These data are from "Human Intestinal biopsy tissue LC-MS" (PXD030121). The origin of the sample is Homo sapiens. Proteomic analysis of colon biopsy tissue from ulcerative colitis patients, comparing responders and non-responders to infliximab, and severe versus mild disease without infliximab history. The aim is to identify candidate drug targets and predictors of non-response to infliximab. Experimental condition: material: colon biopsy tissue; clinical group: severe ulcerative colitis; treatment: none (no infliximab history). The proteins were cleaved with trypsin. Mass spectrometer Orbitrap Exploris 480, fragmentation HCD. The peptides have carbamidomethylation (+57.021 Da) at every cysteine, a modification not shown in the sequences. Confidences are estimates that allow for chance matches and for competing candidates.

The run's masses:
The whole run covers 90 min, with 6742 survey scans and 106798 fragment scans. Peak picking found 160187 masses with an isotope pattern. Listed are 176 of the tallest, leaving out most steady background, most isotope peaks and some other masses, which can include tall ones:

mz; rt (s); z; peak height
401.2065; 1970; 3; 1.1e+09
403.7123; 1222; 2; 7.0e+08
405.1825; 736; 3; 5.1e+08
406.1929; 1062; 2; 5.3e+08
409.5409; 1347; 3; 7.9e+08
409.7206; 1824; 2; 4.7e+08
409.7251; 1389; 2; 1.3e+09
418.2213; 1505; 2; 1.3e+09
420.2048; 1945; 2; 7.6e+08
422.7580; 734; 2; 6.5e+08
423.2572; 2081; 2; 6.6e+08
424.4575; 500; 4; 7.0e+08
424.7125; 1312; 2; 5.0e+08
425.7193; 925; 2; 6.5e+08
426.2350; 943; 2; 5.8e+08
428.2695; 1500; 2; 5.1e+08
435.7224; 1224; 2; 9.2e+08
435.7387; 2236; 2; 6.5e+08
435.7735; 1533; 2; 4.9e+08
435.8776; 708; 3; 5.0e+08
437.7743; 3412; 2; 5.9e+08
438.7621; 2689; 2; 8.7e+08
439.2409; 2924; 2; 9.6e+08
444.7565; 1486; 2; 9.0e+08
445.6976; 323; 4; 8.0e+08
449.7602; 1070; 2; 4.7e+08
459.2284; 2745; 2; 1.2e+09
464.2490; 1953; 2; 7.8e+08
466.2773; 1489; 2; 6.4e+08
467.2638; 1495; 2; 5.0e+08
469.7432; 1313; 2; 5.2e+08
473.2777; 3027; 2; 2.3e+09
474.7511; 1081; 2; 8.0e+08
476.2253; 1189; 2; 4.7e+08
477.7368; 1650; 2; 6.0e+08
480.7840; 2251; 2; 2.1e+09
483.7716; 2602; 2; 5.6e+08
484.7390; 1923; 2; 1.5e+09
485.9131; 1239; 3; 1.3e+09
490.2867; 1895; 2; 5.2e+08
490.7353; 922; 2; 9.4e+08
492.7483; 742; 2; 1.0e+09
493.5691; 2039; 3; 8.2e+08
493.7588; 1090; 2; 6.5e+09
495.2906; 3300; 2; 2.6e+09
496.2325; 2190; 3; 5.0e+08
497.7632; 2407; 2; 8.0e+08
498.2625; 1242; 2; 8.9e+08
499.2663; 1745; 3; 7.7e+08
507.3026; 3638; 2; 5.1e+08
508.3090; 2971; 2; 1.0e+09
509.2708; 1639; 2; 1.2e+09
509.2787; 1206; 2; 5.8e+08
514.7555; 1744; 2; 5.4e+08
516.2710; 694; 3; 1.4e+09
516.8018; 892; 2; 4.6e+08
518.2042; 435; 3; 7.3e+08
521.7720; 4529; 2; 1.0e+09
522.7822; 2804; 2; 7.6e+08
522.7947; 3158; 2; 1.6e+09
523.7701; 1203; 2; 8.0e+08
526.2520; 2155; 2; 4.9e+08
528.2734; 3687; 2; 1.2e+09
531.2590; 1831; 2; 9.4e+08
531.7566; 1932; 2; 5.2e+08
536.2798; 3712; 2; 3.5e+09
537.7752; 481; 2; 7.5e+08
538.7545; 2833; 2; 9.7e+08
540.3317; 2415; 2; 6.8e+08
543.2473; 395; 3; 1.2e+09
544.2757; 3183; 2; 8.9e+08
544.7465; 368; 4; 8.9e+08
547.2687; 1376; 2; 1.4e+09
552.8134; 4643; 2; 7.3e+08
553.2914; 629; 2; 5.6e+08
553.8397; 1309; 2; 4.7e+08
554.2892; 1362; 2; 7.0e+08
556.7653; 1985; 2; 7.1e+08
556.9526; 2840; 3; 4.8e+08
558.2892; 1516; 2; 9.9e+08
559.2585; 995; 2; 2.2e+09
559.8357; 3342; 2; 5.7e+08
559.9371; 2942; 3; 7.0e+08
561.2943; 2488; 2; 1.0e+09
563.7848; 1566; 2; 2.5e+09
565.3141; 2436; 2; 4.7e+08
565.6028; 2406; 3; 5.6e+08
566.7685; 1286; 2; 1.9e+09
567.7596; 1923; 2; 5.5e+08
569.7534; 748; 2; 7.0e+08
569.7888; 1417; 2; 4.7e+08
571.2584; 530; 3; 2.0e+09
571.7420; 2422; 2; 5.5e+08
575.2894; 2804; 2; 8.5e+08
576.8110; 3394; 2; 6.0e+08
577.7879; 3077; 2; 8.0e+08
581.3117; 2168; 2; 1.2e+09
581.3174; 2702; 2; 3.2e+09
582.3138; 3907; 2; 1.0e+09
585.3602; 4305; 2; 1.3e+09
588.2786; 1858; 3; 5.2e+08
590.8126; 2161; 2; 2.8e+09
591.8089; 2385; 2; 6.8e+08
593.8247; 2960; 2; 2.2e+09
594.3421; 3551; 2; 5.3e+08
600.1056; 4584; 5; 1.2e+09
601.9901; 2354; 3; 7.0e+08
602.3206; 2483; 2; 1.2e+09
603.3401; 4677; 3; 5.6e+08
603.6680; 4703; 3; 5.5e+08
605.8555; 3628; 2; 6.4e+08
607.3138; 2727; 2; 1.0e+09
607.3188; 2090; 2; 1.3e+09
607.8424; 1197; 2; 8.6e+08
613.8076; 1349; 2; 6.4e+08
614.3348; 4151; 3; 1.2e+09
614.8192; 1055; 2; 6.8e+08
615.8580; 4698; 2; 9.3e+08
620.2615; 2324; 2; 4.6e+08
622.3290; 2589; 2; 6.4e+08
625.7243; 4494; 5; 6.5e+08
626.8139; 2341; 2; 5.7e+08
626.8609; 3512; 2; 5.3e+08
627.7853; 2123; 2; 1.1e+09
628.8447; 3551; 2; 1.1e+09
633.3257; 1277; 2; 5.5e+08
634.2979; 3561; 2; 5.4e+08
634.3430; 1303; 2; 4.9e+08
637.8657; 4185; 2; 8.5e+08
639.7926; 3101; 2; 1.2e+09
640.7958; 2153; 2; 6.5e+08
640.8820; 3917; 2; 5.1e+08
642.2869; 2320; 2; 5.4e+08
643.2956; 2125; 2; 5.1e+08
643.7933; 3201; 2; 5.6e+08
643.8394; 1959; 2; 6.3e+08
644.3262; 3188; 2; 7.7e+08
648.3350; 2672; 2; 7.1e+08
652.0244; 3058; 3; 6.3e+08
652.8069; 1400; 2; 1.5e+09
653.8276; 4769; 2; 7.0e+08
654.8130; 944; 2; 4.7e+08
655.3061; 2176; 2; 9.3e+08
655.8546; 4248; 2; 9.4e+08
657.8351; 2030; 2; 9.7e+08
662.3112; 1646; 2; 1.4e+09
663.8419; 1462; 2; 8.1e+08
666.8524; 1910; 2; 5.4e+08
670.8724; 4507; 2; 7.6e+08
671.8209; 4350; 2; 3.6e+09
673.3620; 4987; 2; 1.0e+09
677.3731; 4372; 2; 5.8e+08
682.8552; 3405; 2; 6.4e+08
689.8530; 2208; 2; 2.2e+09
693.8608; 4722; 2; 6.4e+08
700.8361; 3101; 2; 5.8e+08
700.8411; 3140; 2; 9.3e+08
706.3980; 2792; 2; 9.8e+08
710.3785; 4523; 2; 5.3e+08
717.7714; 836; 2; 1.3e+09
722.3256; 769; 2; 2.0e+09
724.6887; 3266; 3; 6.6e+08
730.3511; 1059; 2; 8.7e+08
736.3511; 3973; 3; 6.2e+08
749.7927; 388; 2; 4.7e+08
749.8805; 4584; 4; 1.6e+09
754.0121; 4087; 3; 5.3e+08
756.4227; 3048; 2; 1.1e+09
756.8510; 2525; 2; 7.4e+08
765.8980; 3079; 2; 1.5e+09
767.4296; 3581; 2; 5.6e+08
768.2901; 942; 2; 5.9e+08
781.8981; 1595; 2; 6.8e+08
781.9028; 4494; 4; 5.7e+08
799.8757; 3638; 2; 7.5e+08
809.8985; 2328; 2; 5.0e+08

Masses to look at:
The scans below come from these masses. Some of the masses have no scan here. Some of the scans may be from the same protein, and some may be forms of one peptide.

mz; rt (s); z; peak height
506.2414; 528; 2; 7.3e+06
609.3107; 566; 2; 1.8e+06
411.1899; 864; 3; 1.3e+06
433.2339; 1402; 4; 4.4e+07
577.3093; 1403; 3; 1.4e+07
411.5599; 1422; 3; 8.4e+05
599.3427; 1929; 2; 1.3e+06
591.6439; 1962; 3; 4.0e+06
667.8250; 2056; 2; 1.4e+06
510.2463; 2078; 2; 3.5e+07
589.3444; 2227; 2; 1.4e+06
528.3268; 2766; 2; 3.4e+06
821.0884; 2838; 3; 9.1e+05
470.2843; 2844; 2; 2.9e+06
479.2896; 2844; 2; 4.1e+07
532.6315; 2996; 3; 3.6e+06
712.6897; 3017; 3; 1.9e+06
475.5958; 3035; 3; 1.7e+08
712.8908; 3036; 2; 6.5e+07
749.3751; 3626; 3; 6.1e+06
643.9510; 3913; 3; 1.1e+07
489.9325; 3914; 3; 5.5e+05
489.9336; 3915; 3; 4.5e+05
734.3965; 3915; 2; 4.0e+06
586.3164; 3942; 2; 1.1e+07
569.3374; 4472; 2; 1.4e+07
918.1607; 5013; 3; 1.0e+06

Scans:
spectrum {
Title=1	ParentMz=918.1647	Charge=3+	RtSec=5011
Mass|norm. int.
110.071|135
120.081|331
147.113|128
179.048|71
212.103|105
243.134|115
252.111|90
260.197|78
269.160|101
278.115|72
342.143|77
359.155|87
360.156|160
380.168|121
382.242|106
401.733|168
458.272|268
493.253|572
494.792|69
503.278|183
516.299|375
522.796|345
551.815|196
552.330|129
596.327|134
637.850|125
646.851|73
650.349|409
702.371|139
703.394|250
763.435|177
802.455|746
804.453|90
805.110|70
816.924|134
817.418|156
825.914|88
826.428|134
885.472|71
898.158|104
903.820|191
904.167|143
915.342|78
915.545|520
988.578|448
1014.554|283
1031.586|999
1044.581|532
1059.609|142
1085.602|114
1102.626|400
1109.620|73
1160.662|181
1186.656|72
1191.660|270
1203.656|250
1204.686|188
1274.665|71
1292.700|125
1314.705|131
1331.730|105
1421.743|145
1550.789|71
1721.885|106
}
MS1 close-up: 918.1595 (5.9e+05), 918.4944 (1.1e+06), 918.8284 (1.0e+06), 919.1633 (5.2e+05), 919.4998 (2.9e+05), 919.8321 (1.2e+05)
Identified fragments: 147.113 = y(1) +K, 260.197 = y(2) +I, 503.278 = y(5) +GGE, 650.349 = y(6) +F, 763.435 = y(7) +I, 1031.586 = y(9) +PK(carb), 516.299 = y(9)^2+, 1102.626 = y(10) +A, 551.815 = y(10)^2+, 1203.656 = y(11) +T, 1331.730 = y(12) +Q, 252.111 = b(2) +HN, 380.168 = b(3) +Q, 493.253 = b(4) +L, 703.394 = b(6) +PL, 802.455 = b(7) +V, 401.733 = b(7)^2+, 915.545 = b(8) +I, 458.272 = b(8)^2+, 1044.581 = b(9) +E, 522.796 = b(9)^2+, 1191.660 = b(10) +F, 596.327 = b(10)^2+, 1292.700 = b(11) +T, 646.851 = b(11)^2+, 1421.743 = b(12) +E, 825.914 = b(14)^2+ +QT, 1721.885 = b(15) +A, 1014.554 = y(9)-NH3, 1085.602 = y(10)-NH3, 1186.656 = y(11)-NH3, 1314.705 = y(12)-NH3, 637.850 = b(11)-H2O^2+, 702.371 = b(12)-H2O^2+, 816.924 = b(14)-H2O^2+, 817.418 = b(14)-NH3^2+, 243.134 = IE internal, 269.160 = PK(carb) internal, 359.155 = TEQ internal, 382.242 = PK(carb)I internal, 110.071 = immonium H, 120.081 = immonium F
Peptide call: HNQLPLVIEFTEQTAPK(carb)IFGGEIK (highly likely)
Protein: Protein disulfide-isomerase (P4HB, P07237)

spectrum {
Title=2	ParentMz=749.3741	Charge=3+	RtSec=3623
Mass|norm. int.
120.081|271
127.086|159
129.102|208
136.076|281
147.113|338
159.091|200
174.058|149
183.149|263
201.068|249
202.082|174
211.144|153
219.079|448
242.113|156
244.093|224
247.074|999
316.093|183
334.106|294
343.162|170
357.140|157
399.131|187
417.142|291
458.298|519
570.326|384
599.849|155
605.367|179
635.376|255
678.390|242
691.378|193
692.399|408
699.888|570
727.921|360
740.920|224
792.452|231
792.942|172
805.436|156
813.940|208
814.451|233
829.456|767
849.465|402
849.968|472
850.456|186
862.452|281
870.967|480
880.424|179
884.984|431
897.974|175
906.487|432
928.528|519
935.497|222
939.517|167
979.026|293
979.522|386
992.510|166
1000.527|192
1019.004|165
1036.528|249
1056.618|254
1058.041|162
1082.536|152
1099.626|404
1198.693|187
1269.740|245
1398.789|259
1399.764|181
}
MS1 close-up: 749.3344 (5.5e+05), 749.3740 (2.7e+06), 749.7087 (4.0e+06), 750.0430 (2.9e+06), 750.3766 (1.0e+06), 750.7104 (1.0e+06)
Identified fragments: 147.113 = y(1) +K, 458.298 = y(4) +PTL, 605.367 = y(5) +F, 692.399 = y(6) +S, 829.456 = y(7) +H, 928.528 = y(8) +V, 1099.626 = y(9) +K(carb), 1198.693 = y(10) +V, 599.849 = y(10)^2+, 1269.740 = y(11) +A, 635.376 = y(11)^2+, 1398.789 = y(12) +E, 699.888 = y(12)^2+, 813.940 = y(14)^2+ +EV, 870.967 = y(15)^2+ +N, 906.487 = y(16)^2+ +A, 1000.527 = y(18)^2+ +ST, 1058.041 = y(19)^2+ +D, 247.074 = b(2) +MD, 334.106 = b(3) +S, 129.102 = y(1)-H2O, 691.378 = y(12)-NH3^2+, 740.920 = y(13)-NH3^2+, 805.436 = y(14)-NH3^2+, 862.452 = y(15)-NH3^2+, 897.974 = y(16)-NH3^2+, 316.093 = b(3)-H2O, 417.142 = b(4)-H2O, 219.079 = a(2), 244.093 = NE internal, 343.162 = NEV internal, 120.081 = immonium F
Peptide call: MDSTANEVEAVK(carb)VHSFPTLK (highly likely)
Protein: Protein disulfide-isomerase (P4HB, P07237)

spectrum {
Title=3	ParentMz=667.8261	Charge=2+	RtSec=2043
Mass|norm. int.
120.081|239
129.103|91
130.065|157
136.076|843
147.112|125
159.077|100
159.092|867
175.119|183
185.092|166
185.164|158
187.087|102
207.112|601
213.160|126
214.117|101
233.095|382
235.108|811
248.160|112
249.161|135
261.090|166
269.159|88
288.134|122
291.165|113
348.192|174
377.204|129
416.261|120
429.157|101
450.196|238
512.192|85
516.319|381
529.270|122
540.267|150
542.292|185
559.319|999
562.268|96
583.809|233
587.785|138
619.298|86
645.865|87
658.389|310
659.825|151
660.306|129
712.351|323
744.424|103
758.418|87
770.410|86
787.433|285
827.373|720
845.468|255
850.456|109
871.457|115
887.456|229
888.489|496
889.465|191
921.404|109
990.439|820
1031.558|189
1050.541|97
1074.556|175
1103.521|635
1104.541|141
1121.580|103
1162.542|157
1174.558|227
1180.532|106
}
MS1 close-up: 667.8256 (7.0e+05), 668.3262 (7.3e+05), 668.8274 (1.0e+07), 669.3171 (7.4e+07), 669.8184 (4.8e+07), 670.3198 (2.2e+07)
Identified fragments: 147.112 = y(1) +K, 291.165 = y(3) +SG, 559.319 = y(5) +PK(carb), 658.389 = y(6) +V, 787.433 = y(7) +E, 1074.556 = y(9) +WT, 261.090 = b(2) +EM, 129.103 = y(1)-H2O, 542.292 = y(5)-NH3, 770.410 = y(7)-NH3, 871.457 = y(8)-NH3, 529.270 = y(9)-NH3^2+, 429.157 = b(3)-H2O, 233.095 = a(2), 159.092 = immonium W
Peptide call: EMWTEVPK(carb)SGK (highly likely)
Protein: Small nuclear ribonucleoprotein Sm D2 (SNRPD2, P62316)

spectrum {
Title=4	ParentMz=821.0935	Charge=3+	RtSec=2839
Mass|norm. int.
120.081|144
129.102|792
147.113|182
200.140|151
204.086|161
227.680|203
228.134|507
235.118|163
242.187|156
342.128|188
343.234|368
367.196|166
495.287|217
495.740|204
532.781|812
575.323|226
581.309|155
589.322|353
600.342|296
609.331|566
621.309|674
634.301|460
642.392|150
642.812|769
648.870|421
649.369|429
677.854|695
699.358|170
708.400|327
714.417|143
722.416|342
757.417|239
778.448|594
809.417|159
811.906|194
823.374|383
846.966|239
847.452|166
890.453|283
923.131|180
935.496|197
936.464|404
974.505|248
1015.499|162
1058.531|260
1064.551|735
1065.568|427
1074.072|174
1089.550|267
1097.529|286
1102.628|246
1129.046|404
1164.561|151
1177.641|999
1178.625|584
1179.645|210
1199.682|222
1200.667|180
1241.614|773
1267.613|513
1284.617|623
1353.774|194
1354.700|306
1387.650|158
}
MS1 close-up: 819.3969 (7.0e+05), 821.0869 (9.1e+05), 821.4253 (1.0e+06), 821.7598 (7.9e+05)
Identified fragments: 147.113 = y(1) +K, 343.234 = y(3) +PV, 642.392 = y(5) +K(carb)Q, 757.417 = y(6) +D, 1058.531 = y(8) +DW, 1284.617 = y(10) +PE, 642.812 = y(10)^2+, 699.358 = y(11)^2+ +L, 242.187 = b(2) +IK, 1064.551 = b(9), 532.781 = b(9)^2+, 1177.641 = b(10) +L, 589.322 = b(10)^2+, 129.102 = y(1)-H2O, 1267.613 = y(10)-NH3, 634.301 = y(10)-NH3^2+, 342.128 = PED internal
Peptide call: IKPHLMSQELPEDWDK(carb)QPVK (about even)
Protein: Protein disulfide-isomerase (P4HB, P07237), if the peptide is right

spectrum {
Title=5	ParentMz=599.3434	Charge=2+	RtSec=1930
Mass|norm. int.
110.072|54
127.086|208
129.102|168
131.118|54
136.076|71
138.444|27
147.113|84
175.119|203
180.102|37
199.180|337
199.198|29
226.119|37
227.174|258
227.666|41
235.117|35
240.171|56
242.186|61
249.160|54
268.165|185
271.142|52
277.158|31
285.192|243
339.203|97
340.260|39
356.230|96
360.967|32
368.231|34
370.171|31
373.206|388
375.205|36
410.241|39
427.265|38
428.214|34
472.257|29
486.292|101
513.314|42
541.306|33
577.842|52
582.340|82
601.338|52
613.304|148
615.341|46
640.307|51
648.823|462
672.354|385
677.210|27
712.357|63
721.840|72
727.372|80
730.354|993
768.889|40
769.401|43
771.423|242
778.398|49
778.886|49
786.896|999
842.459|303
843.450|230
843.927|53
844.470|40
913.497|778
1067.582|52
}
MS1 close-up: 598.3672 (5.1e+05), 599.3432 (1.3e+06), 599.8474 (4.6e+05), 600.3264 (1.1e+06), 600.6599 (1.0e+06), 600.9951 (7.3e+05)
Identified fragments: 147.113 = y(1) +K, 373.206 = y(3) +PE, 486.292 = y(4) +L, 615.341 = y(5) +E, 672.354 = y(6) +G, 771.423 = y(7) +V, 842.459 = y(8) +A, 913.497 = y(9) +A, 285.192 = b(2) +LK(carb), 356.230 = b(3) +A, 427.265 = b(4) +A, 129.102 = y(1)-H2O, 1067.582 = y(10)-NH3, 268.165 = b(2)-NH3, 339.203 = b(3)-NH3, 410.241 = b(4)-NH3
Peptide call: LK(carb)AAVGELPEK (highly likely)
Protein: CD209 antigen (CD209, Q9NNX6) (or a close relative)

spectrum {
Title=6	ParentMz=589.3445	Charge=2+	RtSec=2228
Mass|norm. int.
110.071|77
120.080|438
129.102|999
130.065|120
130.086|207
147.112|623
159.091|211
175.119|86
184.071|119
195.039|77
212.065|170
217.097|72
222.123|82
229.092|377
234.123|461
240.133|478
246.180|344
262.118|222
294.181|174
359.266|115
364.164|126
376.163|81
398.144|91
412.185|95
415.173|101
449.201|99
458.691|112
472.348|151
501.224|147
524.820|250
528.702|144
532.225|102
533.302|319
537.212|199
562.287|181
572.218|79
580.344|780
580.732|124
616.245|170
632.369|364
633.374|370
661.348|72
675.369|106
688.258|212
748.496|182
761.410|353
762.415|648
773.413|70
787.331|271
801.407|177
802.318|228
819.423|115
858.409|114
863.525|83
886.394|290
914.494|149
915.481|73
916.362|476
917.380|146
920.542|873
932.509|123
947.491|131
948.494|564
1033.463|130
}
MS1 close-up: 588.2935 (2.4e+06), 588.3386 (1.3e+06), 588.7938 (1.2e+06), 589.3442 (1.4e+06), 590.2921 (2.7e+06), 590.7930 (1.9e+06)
Identified fragments: 147.112 = y(1) +K, 246.180 = y(2) +V, 359.266 = y(3) +I, 472.348 = y(4) +L, 748.496 = y(6) +YI, 863.525 = y(7) +D, 920.542 = y(8) +G, 524.820 = y(9)^2+ +K, 819.423 = b(7), 932.509 = b(8) +I, 129.102 = y(1)-H2O, 130.086 = y(1)-NH3, 240.133 = b(2)-H2O, 412.185 = b(4)-H2O, 801.407 = b(7)-H2O, 914.494 = b(8)-H2O, 915.481 = b(8)-NH3, 580.344 = parent-H2O^2+, 449.201 = GDYI internal
Peptide call: EKGDYILIVK (almost certain)
Protein: Filamin-C (FLNC, Q14315)
Further peaks fit a co-eluting peptide: NNWEVSALSR (2+, m/z 588.29): 175.119 = y(1), 229.092 = b(2), 415.173 = b(3), 533.302 = y(5), 632.369 = y(6), 761.410 = y(7), 947.491 = y(8)

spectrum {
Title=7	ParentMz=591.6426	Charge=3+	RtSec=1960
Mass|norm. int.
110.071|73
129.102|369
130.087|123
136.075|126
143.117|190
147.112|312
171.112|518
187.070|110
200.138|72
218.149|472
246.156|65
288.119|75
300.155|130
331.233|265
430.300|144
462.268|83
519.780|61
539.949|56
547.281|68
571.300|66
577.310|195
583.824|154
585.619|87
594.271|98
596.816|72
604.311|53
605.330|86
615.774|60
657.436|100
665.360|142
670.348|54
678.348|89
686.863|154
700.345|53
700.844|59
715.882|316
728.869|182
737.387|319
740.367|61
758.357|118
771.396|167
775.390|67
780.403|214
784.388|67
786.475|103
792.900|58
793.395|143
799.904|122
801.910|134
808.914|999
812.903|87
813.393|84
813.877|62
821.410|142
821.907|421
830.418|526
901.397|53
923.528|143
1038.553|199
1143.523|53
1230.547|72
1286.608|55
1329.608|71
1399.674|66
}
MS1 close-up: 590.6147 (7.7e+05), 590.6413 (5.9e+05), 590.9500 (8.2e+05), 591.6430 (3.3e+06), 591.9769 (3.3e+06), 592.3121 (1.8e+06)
Identified fragments: 147.112 = y(1) +K, 218.149 = y(2) +A, 331.233 = y(3) +I, 430.300 = y(4) +V, 786.475 = y(7) +ENI, 923.528 = y(8) +H, 462.268 = y(8)^2+, 1038.553 = y(9) +D, 519.780 = y(9)^2+, 605.330 = y(10)^2+ +K(carb), 686.863 = y(11)^2+ +Y, 737.387 = y(12)^2+ +T, 801.910 = y(13)^2+ +E, 830.418 = y(14)^2+ +G, 171.112 = b(2) +LG, 300.155 = b(3) +E, 615.774 = b(10)^2+, 129.102 = y(1)-H2O, 130.087 = y(1)-NH3, 200.138 = y(2)-H2O, 596.816 = y(10)-NH3^2+, 678.348 = y(11)-NH3^2+, 728.869 = y(12)-NH3^2+, 792.900 = y(13)-H2O^2+, 793.395 = y(13)-NH3^2+, 821.410 = y(14)-H2O^2+, 821.907 = y(14)-NH3^2+, 143.117 = a(2), 187.070 = GE internal, 288.119 = GET internal, 110.071 = immonium H, 136.075 = immonium Y
Peptide call: LGETYK(carb)DHENIVIAK (highly likely)
Protein: Protein disulfide-isomerase (P4HB, P07237)

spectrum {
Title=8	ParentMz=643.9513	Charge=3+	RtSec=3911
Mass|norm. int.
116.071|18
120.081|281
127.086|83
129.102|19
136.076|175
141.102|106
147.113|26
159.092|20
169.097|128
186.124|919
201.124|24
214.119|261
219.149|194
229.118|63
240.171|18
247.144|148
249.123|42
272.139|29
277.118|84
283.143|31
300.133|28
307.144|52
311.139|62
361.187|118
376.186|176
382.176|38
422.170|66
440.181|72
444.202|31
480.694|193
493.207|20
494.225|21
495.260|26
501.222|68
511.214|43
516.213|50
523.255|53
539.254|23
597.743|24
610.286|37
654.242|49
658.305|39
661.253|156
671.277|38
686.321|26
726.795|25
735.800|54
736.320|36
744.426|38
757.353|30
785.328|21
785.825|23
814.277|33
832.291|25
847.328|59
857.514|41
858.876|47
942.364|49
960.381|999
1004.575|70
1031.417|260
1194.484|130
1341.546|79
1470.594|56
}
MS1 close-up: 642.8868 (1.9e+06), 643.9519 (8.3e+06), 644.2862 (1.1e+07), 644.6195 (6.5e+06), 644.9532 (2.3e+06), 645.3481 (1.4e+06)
Identified fragments: 147.113 = y(1) +K, 307.144 = y(2) +C, 444.202 = y(3) +H, 501.222 = y(4) +G, 661.253 = y(5) +C, 847.328 = y(6) +W, 960.381 = y(7) +P(ox), 480.694 = y(7)^2+, 1031.417 = y(8) +A, 516.213 = y(8)^2+, 1194.484 = y(9) +Y, 597.743 = y(9)^2+, 1341.546 = y(10) +F, 671.277 = y(10)^2+, 1470.594 = y(11) +E, 735.800 = y(11)^2+, 785.328 = y(12)^2+ +V, 858.876 = y(13)^2+ +F, 214.119 = b(2) +NV, 361.187 = b(3) +F, 129.102 = y(1)-H2O, 726.795 = y(11)-H2O^2+, 186.124 = a(2), 201.124 = VE-CO internal, 219.149 = VF-CO internal, 229.118 = VE internal, 247.144 = VF internal, 249.123 = EF-CO internal, 272.139 = P(ox)W-CO internal, 277.118 = EF internal, 283.143 = FY-CO internal, 300.133 = P(ox)W internal, 311.139 = FY internal, 376.186 = FVE internal, 382.176 = FYA internal, 422.170 = EFY-H2O internal, 440.181 = EFY internal, 523.255 = FVEF internal, 539.254 = VEFY internal, 654.242 = P(ox)WCGH internal, 814.277 = P(ox)WCGHC internal, 120.081 = immonium F, 136.076 = immonium Y, 159.092 = immonium W, 785.825 = y(12)^2+ M+1
Peptide call: NVFVEFYAP(ox)WCGHCK (highly likely)
Protein: Protein disulfide-isomerase (P4HB, P07237)

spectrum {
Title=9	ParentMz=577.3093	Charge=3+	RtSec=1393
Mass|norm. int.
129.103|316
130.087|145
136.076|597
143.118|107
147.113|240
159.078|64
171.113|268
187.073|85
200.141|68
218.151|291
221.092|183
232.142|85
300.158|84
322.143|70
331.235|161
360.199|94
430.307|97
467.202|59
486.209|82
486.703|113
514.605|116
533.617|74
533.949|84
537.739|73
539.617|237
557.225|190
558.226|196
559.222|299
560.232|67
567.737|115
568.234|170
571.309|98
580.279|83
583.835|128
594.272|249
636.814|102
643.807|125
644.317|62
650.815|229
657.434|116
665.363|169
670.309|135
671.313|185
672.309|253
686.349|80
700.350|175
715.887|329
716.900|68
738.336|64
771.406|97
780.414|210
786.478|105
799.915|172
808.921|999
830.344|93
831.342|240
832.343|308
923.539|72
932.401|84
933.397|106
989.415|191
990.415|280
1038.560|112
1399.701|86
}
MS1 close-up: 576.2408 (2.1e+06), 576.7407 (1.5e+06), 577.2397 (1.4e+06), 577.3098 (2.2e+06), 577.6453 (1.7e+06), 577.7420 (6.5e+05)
Relative to scan 7, this peptide measures about 43.00 Da lighter. The peaks in common include that scan's b(3), y(1), y(2), y(3), y(4), y(7), y(8) and y(9). Shifted by that mass, divided by the ion's charge: scan 7's b(10)^2+ to 594.272, y(10)^2+ to 583.835, y(11)^2+ to 665.363, y(12)^2+ to 715.887, y(13)^2+ to 780.414.
Identified fragments: 147.113 = y(1) +K, 218.151 = y(2) +A, 331.235 = y(3) +I, 430.307 = y(4) +V, 657.434 = y(6) +NI, 786.478 = y(7) +E, 923.539 = y(8) +H, 1038.560 = y(9) +D, 583.835 = y(10)^2+ +K, 665.363 = y(11)^2+ +Y, 715.887 = y(12)^2+ +T, 780.414 = y(13)^2+ +E, 808.921 = y(14)^2+ +G, 539.617 = y(14)^3+, 171.113 = b(2) +LG, 300.158 = b(3) +E, 594.272 = b(10)^2+, 650.815 = b(11)^2+ +I, 1399.701 = b(12) +V, 700.350 = b(12)^2+, 129.103 = y(1)-H2O, 130.087 = y(1)-NH3, 200.141 = y(2)-H2O, 771.406 = y(13)-H2O^2+, 799.915 = y(14)-H2O^2+, 143.118 = a(2), 571.309 = parent-H2O^3+, 159.078 = GE-CO internal, 187.073 = GE internal, 136.076 = immonium Y
Peptide call: LGETYKDHENIVIAK (almost certain)
Protein: Protein disulfide-isomerase (P4HB, P07237)

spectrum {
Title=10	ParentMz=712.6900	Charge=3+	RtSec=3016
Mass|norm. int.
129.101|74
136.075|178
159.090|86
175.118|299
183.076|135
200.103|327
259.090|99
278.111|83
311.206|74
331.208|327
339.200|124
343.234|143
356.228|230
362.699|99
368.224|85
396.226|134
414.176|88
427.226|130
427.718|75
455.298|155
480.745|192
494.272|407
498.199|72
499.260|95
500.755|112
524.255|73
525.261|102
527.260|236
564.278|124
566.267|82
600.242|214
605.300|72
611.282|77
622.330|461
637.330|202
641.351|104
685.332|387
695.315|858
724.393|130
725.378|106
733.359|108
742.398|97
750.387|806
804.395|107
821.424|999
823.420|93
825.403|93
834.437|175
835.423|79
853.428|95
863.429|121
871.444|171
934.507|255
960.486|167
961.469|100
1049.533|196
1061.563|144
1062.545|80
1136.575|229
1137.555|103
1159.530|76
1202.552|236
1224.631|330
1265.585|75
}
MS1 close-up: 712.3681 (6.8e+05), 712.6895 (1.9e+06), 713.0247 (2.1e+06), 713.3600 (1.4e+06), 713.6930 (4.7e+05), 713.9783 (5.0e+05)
Identified fragments: 175.118 = y(1) +R, 331.208 = y(3) +GV, 494.272 = y(4) +Y, 622.330 = y(5) +Q, 750.387 = y(6) +Q, 821.424 = y(7) +A, 934.507 = y(8) +L, 1049.533 = y(9) +D, 1136.575 = y(10) +S, 356.228 = b(3) +LAK(carb), 455.298 = b(4) +V, 871.444 = b(8), 500.755 = b(9)^2+ +E, 1202.552 = b(11) +SD, 605.300 = y(5)-NH3, 733.359 = y(6)-NH3, 804.395 = y(7)-NH3, 339.200 = b(3)-NH3, 724.393 = b(7)-H2O, 725.378 = b(7)-NH3, 362.699 = b(7)-H2O^2+, 427.226 = b(8)-H2O^2+, 427.718 = b(8)-NH3^2+, 685.332 = b(13)-NH3^2+, 200.103 = AQ internal, 259.090 = EE internal, 136.075 = immonium Y
Peptide call: LAK(carb)VDATEESDLAQQYGVR (about even) / (carb)-LAKVDATEESDLAQQYGVR (less likely)
The site of the modification is ambiguous.
Protein: Protein disulfide-isomerase (P4HB, P07237)

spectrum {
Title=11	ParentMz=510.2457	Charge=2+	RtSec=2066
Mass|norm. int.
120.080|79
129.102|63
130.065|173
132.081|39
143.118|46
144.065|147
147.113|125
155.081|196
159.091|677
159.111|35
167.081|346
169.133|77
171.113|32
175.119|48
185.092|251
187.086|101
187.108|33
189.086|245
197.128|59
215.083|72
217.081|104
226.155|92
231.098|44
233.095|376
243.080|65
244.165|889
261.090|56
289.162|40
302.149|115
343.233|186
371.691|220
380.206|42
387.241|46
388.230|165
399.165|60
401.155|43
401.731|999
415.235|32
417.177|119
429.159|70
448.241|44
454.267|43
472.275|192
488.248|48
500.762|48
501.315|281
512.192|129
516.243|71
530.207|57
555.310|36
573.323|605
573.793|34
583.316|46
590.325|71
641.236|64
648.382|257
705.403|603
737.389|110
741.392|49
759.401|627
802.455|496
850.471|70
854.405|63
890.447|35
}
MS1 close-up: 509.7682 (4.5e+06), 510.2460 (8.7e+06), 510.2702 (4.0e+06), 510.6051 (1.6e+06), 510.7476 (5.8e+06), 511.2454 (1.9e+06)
Against scan 3, this peptide measures about 315.16 Da lighter. Recurring here: scan 3's b(2) and y(1). Shifted by that mass: that scan's y(5) to 244.165 (y(2) here), y(6) to 343.233 (y(3) here), y(7) to 472.275 (y(4) here), y(9) to 759.401 (y(6) here).
Identified fragments: 147.113 = y(1) +K, 244.165 = y(2) +P, 343.233 = y(3) +V, 472.275 = y(4) +E, 573.323 = y(5) +T, 759.401 = y(6) +W, 380.206 = y(6)^2+, 890.447 = y(7) +M, 261.090 = b(2) +EM, 129.102 = y(1)-H2O, 226.155 = y(2)-H2O, 454.267 = y(4)-H2O, 555.310 = y(5)-H2O, 741.392 = y(6)-H2O, 371.691 = y(6)-NH3^2+, 243.080 = b(2)-H2O, 429.159 = b(3)-H2O, 530.207 = b(4)-H2O, 233.095 = a(2), 169.133 = VP-CO internal, 197.128 = VP internal, 231.098 = TE internal, 399.165 = WTE-H2O internal, 417.177 = WTE internal, 516.243 = WTEV internal, 159.091 = immonium W
Peptide call: EMWTEVPK (almost certain)
Protein: Small nuclear ribonucleoprotein Sm D2 (SNRPD2, P62316)
Further peaks fit a co-eluting peptide: DTPGFIVNR (2+, m/z 509.77): 175.119 = y(1), 217.081 = b(2), 289.162 = y(2), 388.230 = y(3), 501.315 = y(4), 648.382 = y(5), 705.403 = y(6), 802.455 = y(7)

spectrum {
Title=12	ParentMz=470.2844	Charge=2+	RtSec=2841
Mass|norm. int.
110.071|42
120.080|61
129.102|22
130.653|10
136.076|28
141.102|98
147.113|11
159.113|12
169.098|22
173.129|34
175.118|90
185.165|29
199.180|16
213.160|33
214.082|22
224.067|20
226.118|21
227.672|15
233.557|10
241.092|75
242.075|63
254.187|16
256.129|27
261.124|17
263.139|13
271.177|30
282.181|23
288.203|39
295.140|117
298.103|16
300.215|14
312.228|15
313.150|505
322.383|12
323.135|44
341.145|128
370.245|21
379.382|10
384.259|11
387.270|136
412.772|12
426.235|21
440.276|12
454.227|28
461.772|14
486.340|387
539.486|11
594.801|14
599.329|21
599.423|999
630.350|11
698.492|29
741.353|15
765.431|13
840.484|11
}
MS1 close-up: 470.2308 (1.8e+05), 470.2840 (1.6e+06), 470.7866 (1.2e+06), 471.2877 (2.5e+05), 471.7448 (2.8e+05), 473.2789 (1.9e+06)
Identified fragments: 175.118 = y(1) +R, 288.203 = y(2) +L, 387.270 = y(3) +V, 486.340 = y(4) +V, 599.423 = y(5) +I, 300.215 = y(5)^2+, 698.492 = y(6) +V, 384.259 = y(7)^2+ +S(-h2o), 242.075 = b(3) +GDS(-h2o), 341.145 = b(4) +V, 454.227 = b(5) +I, 271.177 = y(2)-NH3, 370.245 = y(3)-NH3, 224.067 = b(3)-H2O, 323.135 = b(4)-H2O, 214.082 = a(3), 313.150 = a(4), 426.235 = a(5), 461.772 = parent-NH3^2+, 141.102 = S(-h2o)V-CO internal, 169.098 = S(-h2o)V internal, 185.165 = VI-CO internal, 213.160 = VI internal, 282.181 = S(-h2o)VI internal, 312.228 = VIV internal
Peptide call: GDS(-h2o)VIVVLR (about even) / GD(-h2o)SVIVVLR (less likely)
The site of the modification is ambiguous.
Protein: Small nuclear ribonucleoprotein Sm D2 (SNRPD2, P62316)

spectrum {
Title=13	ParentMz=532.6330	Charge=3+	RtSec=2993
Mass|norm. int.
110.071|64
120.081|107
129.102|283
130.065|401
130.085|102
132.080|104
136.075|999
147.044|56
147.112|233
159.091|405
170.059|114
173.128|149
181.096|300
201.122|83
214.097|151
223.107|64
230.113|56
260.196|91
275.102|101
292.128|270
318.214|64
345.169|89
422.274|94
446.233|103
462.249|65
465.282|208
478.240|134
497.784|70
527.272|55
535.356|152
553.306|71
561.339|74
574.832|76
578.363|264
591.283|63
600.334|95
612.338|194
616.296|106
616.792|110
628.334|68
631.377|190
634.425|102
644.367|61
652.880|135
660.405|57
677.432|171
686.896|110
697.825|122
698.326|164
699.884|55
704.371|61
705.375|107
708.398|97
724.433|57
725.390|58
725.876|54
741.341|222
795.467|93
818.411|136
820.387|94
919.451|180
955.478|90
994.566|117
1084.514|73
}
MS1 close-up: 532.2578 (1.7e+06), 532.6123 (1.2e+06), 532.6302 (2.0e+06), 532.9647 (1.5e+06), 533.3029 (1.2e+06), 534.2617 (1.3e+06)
Identified fragments: 147.112 = y(1) +K, 318.214 = y(2) +K(carb), 465.282 = y(3) +F, 578.363 = y(4) +L, 677.432 = y(5) +V, 652.880 = y(11)^2+, 292.128 = b(2) +YQ, 820.387 = b(7), 919.451 = b(8) +V, 725.390 = b(12)^2+, 129.102 = y(1)-H2O, 130.085 = y(1)-NH3, 561.339 = y(4)-NH3, 660.405 = y(5)-NH3, 644.367 = y(11)-NH3^2+, 708.398 = y(12)-NH3^2+, 275.102 = b(2)-NH3, 120.081 = immonium F, 136.075 = immonium Y
Peptide call: YQLDKDGVVLFK(carb)K (highly likely)
Protein: Protein disulfide-isomerase (P4HB, P07237)

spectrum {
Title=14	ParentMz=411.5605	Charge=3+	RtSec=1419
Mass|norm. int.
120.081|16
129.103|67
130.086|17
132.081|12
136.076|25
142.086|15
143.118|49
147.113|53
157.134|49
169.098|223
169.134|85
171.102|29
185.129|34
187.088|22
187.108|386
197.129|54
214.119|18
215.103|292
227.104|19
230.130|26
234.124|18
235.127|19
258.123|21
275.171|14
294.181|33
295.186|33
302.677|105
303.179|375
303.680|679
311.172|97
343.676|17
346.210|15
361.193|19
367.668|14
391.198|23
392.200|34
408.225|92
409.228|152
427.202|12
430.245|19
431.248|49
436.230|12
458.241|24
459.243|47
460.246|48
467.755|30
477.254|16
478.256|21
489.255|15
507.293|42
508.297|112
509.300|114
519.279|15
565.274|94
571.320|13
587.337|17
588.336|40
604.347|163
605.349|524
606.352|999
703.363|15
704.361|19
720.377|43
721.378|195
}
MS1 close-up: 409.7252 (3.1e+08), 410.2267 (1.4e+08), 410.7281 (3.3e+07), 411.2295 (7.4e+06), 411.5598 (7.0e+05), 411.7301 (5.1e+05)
Identified fragments: 147.113 = y(1) +K, 275.171 = y(3) +AG, 346.210 = y(4) +A, 588.336 = y(6) +AK(carb), 489.255 = y(9)^2+ +PEY, 185.129 = b(2) +AL, 129.103 = y(1)-H2O, 130.086 = y(1)-NH3, 187.108 = y(2)-NH3, 571.320 = y(6)-NH3, 157.134 = a(2), 136.076 = immonium Y
Peptide call: ALAPEYAK(carb)AAGK (less likely)
Protein: Protein disulfide-isomerase (P4HB, P07237), if the peptide is right

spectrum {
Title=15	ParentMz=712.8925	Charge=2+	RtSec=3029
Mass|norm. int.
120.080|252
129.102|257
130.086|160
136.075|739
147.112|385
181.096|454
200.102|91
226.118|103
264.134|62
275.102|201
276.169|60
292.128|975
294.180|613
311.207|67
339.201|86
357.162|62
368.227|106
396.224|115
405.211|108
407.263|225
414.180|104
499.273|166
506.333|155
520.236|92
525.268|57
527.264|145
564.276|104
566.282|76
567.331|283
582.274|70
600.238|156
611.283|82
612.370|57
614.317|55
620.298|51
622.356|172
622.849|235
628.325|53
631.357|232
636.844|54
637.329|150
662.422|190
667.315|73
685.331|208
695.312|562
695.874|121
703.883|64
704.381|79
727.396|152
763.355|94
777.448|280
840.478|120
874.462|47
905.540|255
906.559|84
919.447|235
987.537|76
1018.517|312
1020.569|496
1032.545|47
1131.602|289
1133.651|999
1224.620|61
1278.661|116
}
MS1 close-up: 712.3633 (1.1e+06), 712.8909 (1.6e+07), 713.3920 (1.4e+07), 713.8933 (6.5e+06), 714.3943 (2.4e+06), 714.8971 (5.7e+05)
Relative to scan 13, the neutral mass is about 171.11 Da lighter. The peaks in common include scan 13's b(2), b(8) and y(1). Shifted by that mass, divided by the ion's charge: scan 13's y(3) to 294.180 (y(2) here), y(4) to 407.263 (y(3) here), y(5) to 506.333 (y(4) here), y(11)^2+ to 567.331 (y(10)^2+ here).
Identified fragments: 147.112 = y(1) +K, 294.180 = y(2) +F, 407.263 = y(3) +L, 506.333 = y(4) +V, 662.422 = y(6) +GV, 777.448 = y(7) +D, 905.540 = y(8) +K, 1020.569 = y(9) +D, 1133.651 = y(10) +L, 567.331 = y(10)^2+, 631.357 = y(11)^2+ +Q, 292.128 = b(2) +YQ, 405.211 = b(3) +L, 520.236 = b(4) +D, 763.355 = b(6) +KD, 919.447 = b(8) +GV, 1018.517 = b(9) +V, 1131.602 = b(10) +L, 1278.661 = b(11) +F, 129.102 = y(1)-H2O, 130.086 = y(1)-NH3, 276.169 = y(2)-H2O, 622.356 = y(11)-H2O^2+, 622.849 = y(11)-NH3^2+, 275.102 = b(2)-NH3, 264.134 = a(2), 703.883 = parent-H2O^2+, 704.381 = parent-NH3^2+, 120.080 = immonium F, 136.075 = immonium Y
Peptide call: YQLDKDGVVLFK (almost certain)
Protein: Protein disulfide-isomerase (P4HB, P07237)

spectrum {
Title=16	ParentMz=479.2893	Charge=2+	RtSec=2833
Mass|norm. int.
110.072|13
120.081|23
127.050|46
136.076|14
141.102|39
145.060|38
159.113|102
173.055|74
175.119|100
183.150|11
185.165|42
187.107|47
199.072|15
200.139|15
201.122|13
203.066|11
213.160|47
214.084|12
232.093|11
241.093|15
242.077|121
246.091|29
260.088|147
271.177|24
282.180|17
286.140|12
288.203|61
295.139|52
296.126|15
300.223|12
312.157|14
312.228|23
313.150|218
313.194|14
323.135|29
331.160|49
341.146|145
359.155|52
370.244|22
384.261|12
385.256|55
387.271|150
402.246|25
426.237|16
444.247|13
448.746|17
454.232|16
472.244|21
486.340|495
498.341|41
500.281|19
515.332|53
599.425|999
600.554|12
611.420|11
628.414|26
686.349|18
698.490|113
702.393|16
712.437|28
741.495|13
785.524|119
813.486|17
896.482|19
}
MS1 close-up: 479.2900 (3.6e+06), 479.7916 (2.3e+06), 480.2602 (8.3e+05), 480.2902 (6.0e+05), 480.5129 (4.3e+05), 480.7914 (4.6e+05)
Identified fragments: 175.119 = y(1) +R, 288.203 = y(2) +L, 387.271 = y(3) +V, 486.340 = y(4) +V, 599.425 = y(5) +I, 698.490 = y(6) +V, 785.524 = y(7) +S, 173.055 = b(2) +GD, 260.088 = b(3) +S, 359.155 = b(4) +V, 472.244 = b(5) +I, 271.177 = y(2)-NH3, 370.244 = y(3)-NH3, 384.261 = y(7)-H2O^2+, 242.077 = b(3)-H2O, 341.146 = b(4)-H2O, 454.232 = b(5)-H2O, 145.060 = a(2), 232.093 = a(3), 331.160 = a(4), 444.247 = a(5), 159.113 = SV-CO internal, 185.165 = VI-CO internal, 187.107 = SV internal, 203.066 = DS internal, 213.160 = VI internal, 312.228 = VIV internal
Peptide call: GDSVIVVLR (almost certain)
Protein: Small nuclear ribonucleoprotein Sm D2 (SNRPD2, P62316)
Further peaks fit a co-eluting peptide: GGMIVDPLR (2+, m/z 479.26): 246.091 = b(3), 385.256 = y(3), 500.281 = y(4), 712.437 = y(6)

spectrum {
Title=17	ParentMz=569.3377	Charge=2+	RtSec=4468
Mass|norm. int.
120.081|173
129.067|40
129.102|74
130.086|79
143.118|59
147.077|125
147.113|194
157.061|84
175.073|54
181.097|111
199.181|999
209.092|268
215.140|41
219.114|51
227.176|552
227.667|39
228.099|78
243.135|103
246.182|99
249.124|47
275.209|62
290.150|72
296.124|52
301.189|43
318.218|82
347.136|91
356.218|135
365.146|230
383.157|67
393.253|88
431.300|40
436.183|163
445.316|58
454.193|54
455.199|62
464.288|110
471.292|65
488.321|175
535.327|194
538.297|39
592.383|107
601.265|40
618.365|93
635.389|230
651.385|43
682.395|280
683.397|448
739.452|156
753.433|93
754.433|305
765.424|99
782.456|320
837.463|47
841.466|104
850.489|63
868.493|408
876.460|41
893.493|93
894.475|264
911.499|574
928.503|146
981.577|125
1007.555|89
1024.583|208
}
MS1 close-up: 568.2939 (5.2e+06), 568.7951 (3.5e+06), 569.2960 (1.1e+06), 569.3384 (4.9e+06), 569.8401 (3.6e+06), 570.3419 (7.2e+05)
Identified fragments: 147.113 = y(1) +K, 318.218 = y(2) +K(carb), 431.300 = y(3) +L, 488.321 = y(4) +G, 635.389 = y(5) +F, 782.456 = y(6) +F, 911.499 = y(7) +E, 1024.583 = y(8) +L, 227.176 = b(2) +IL, 356.218 = b(3) +E, 129.102 = y(1)-H2O, 130.086 = y(1)-NH3, 301.189 = y(2)-NH3, 471.292 = y(4)-NH3, 618.365 = y(5)-NH3, 765.424 = y(6)-NH3, 893.493 = y(7)-H2O, 894.475 = y(7)-NH3, 1007.555 = y(8)-NH3, 199.181 = a(2), 215.140 = LE-CO internal, 243.135 = LE internal, 120.081 = immonium F
Peptide call: ILEFFGLK(carb)K (highly likely)
Protein: Protein disulfide-isomerase (P4HB, P07237)

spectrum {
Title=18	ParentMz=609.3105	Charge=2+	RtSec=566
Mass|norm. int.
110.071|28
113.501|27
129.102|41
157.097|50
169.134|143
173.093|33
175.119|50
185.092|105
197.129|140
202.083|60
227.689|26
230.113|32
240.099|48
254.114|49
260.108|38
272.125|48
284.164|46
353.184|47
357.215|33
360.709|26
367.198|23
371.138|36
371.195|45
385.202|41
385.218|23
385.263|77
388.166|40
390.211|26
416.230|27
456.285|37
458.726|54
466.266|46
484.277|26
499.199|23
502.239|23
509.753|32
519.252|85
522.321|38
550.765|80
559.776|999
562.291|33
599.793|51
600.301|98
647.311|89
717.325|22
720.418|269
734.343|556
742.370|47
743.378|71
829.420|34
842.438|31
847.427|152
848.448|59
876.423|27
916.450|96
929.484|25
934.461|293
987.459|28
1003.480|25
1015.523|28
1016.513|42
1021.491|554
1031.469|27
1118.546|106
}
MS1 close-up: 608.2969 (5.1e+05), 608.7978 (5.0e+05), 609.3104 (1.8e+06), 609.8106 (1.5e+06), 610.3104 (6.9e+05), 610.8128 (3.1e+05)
Identified fragments: 175.119 = y(1) +R, 390.211 = y(3) +QS, 519.252 = y(4) +E, 647.311 = y(5) +Q, 734.343 = y(6) +S, 847.427 = y(7) +I, 934.461 = y(8) +S, 1021.491 = y(9) +S, 1118.546 = y(10) +P, 559.776 = y(10)^2+, 197.129 = b(2) +VP, 284.164 = b(3) +S, 371.195 = b(4) +S, 484.277 = b(5) +I, 829.420 = y(7)-H2O, 916.450 = y(8)-H2O, 458.726 = y(8)-H2O^2+, 1003.480 = y(9)-H2O, 353.184 = b(4)-H2O, 466.266 = b(5)-H2O, 169.134 = a(2), 456.285 = a(5), 600.301 = parent-H2O^2+, 157.097 = PS-CO internal, 185.092 = PS internal, 254.114 = PSS-H2O internal, 272.125 = PSS internal
Peptide call: VPSSISQEQSR (almost certain)
Protein: CD209 antigen (CD209, Q9NNX6)

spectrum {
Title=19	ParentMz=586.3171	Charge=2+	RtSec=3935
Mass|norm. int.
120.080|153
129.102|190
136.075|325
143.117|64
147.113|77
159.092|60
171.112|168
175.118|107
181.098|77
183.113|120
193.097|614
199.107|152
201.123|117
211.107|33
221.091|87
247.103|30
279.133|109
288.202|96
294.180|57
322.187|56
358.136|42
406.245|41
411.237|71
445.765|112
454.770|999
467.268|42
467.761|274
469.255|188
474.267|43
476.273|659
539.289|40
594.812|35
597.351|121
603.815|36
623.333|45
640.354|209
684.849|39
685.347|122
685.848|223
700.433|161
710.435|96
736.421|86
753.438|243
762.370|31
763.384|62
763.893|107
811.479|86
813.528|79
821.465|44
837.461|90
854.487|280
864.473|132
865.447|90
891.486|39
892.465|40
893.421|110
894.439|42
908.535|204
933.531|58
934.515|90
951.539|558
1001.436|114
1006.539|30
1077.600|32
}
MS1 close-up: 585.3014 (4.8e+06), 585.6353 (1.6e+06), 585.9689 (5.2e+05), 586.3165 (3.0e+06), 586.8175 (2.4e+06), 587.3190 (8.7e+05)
Identified fragments: 175.118 = y(1) +R, 322.187 = y(2) +F, 469.255 = y(3) +F, 640.354 = y(4) +K(carb), 753.438 = y(5) +I, 854.487 = y(6) +T, 951.539 = y(7) +P, 476.273 = y(7)^2+, 221.091 = b(2) +GY, 623.333 = y(4)-NH3, 837.461 = y(6)-NH3, 933.531 = y(7)-H2O, 934.515 = y(7)-NH3, 467.268 = y(7)-H2O^2+, 467.761 = y(7)-NH3^2+, 193.097 = a(2), 171.112 = PT-CO internal, 181.098 = PT-H2O internal, 199.107 = PT internal, 120.080 = immonium F, 136.075 = immonium Y
Peptide call: GYPTIK(carb)FFR (highly likely)
Protein: Protein disulfide-isomerase (P4HB, P07237)

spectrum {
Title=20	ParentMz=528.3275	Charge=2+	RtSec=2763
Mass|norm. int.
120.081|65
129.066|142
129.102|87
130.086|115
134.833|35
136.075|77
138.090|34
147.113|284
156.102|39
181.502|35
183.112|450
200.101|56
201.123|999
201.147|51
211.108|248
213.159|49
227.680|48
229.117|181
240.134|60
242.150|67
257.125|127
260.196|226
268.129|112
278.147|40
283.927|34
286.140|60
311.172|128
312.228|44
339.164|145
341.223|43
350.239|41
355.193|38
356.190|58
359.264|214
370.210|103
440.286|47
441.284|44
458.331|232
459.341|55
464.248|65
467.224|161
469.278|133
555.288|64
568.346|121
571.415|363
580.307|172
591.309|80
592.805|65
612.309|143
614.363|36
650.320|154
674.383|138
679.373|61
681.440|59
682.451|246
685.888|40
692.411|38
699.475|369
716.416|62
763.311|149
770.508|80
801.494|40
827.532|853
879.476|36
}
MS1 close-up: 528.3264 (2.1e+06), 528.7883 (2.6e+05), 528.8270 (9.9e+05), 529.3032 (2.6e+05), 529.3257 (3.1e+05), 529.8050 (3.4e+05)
Identified fragments: 147.113 = y(1) +K, 260.196 = y(2) +I, 359.264 = y(3) +V, 458.331 = y(4) +V, 571.415 = y(5) +L, 699.475 = y(6) +Q, 350.239 = y(6)^2+, 770.508 = y(7) +A, 827.532 = y(8) +G, 229.117 = b(2) +EV, 286.140 = b(3) +G, 129.102 = y(1)-H2O, 130.086 = y(1)-NH3, 682.451 = y(6)-NH3, 211.108 = b(2)-H2O, 268.129 = b(3)-H2O, 339.164 = b(4)-H2O, 467.224 = b(5)-H2O, 580.307 = b(6)-H2O, 679.373 = b(7)-H2O, 201.123 = a(2), 129.066 = GA internal, 200.101 = AQ internal, 213.159 = LV internal, 242.150 = QL internal, 257.125 = GAQ internal, 312.228 = LVV internal, 356.190 = VGAQ internal, 370.210 = GAQL internal, 440.286 = QLVV internal
Peptide call: EVGAQLVVIK (almost certain)
Protein: CD209 antigen (CD209, Q9NNX6)

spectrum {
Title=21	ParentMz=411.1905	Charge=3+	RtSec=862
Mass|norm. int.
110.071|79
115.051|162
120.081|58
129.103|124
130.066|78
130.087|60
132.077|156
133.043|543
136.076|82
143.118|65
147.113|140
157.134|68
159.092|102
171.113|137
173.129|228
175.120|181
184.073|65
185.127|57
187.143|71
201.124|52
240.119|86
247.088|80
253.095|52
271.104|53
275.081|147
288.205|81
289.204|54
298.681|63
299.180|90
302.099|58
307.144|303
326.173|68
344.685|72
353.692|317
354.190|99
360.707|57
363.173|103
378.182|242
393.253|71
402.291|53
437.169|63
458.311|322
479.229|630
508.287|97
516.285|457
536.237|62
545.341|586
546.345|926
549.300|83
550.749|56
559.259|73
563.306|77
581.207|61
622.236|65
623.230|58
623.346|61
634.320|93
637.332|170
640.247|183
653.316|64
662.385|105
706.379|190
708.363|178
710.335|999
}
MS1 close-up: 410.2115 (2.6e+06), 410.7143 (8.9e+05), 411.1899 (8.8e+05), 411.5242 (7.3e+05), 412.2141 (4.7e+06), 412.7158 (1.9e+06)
Identified fragments: 147.113 = y(1) +K, 307.144 = y(2) +C, 378.182 = y(3) +A, 479.229 = y(4) +T, 240.119 = y(4)^2+, 559.259 = y(9)^2+, 640.247 = b(5), 129.103 = y(1)-H2O, 130.087 = y(1)-NH3, 550.749 = y(9)-NH3^2+, 622.236 = b(5)-H2O, 110.071 = immonium H, 133.043 = immonium C(cam), 159.092 = immonium W
Peptide call: NWHDSITACK (almost certain)
Protein: CD209 antigen (CD209, Q9NNX6)

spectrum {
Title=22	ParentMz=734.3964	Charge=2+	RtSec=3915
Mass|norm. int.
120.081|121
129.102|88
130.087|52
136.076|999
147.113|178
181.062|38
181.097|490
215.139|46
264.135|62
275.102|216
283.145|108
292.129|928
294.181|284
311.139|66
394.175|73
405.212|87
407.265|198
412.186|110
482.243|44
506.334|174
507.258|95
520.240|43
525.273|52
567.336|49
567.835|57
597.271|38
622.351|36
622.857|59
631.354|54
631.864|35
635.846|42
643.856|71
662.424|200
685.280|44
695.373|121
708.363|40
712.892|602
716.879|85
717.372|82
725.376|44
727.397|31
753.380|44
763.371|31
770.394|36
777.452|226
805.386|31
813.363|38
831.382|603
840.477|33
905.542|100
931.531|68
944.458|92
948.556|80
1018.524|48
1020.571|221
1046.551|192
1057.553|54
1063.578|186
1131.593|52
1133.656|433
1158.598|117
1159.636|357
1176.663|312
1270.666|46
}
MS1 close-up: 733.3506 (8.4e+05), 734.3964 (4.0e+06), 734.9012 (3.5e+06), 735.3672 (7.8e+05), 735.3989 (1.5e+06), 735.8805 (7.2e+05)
Against scan 15, this peptide measures about 43.01 Da heavier. Shared peaks include that scan's b(3), b(4), y(1), y(2), y(3), y(4), y(6) and y(7). Shifted by that mass: that scan's y(8) to 948.556, y(9) to 1063.578, y(10) to 1176.663.
Identified fragments: 147.113 = y(1) +K, 294.181 = y(2) +F, 407.265 = y(3) +L, 506.334 = y(4) +V, 662.424 = y(6) +GV, 777.452 = y(7) +D, 948.556 = y(8) +K(carb), 1063.578 = y(9) +D, 1176.663 = y(10) +L, 292.129 = b(2) +YQ, 405.212 = b(3) +L, 520.240 = b(4) +D, 129.102 = y(1)-H2O, 130.087 = y(1)-NH3, 931.531 = y(8)-NH3, 1046.551 = y(9)-NH3, 1159.636 = y(10)-NH3, 643.856 = y(11)-H2O^2+, 275.102 = b(2)-NH3, 264.135 = a(2), 120.081 = immonium F, 136.076 = immonium Y
Peptide call: YQLDK(carb)DGVVLFK (highly likely)
Protein: Protein disulfide-isomerase (P4HB, P07237)

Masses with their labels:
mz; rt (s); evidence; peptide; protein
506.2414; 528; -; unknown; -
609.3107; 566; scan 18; VPSSISQEQSR; CD209
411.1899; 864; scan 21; NWHDSITACK; CD209
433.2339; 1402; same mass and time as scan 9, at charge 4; LGETYKDHENIVIAK; P4HB
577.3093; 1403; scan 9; LGETYKDHENIVIAK; P4HB
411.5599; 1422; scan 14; ALAPEYAK(carb)AAGK (only a guess); P4HB, if the peptide is right
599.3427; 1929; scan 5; LK(carb)AAVGELPEK; CD209 (or a close relative)
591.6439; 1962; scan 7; LGETYK(carb)DHENIVIAK; P4HB
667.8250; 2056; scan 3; EMWTEVPK(carb)SGK; SNRPD2
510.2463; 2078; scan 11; EMWTEVPK; SNRPD2
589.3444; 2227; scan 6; EKGDYILIVK; FLNC
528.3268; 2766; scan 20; EVGAQLVVIK; CD209
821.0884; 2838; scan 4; IKPHLMSQELPEDWDK(carb)QPVK (only a guess); P4HB, if the peptide is right
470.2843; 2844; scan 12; GDS(-h2o)VIVVLR (site uncertain); SNRPD2
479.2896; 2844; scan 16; GDSVIVVLR; SNRPD2
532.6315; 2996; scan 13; YQLDKDGVVLFK(carb)K; P4HB
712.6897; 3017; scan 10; LAK(carb)VDATEESDLAQQYGVR (site uncertain); P4HB
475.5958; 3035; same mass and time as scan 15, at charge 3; YQLDKDGVVLFK; P4HB
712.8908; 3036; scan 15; YQLDKDGVVLFK; P4HB
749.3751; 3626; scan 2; MDSTANEVEAVK(carb)VHSFPTLK; P4HB
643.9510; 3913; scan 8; NVFVEFYAP(ox)WCGHCK; P4HB
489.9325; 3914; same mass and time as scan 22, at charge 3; YQLDK(carb)DGVVLFK; P4HB
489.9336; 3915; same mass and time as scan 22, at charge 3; YQLDK(carb)DGVVLFK; P4HB
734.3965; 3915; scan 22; YQLDK(carb)DGVVLFK; P4HB
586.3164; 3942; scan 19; GYPTIK(carb)FFR; P4HB
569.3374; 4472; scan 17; ILEFFGLK(carb)K; P4HB
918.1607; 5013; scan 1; HNQLPLVIEFTEQTAPK(carb)IFGGEIK; P4HB

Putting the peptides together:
- Scans 1, 2, 7, 8, 9, 10, 13, 15, 17, 19 and 22: 9 peptides of Protein disulfide-isomerase (P4HB, P07237). These scans cover residues 79-106, 196-208, 231-254, 301-309, 387-401 and 410-444 of its 508 residues. Scans 4 and 14 may belong here too.
- Scans 3, 11, 12 and 16: 3 peptides of Small nuclear ribonucleoprotein Sm D2 (SNRPD2, P62316). These scans cover residues 72-82 and 103-111 of its 118 residues.
- Scans 5, 18, 20 and 21: 4 peptides of CD209 antigen (CD209, Q9NNX6). These scans cover residues 63-73, 107-117 and 276-295 of its 404 residues. 1 of the peptides could also come from a close relative.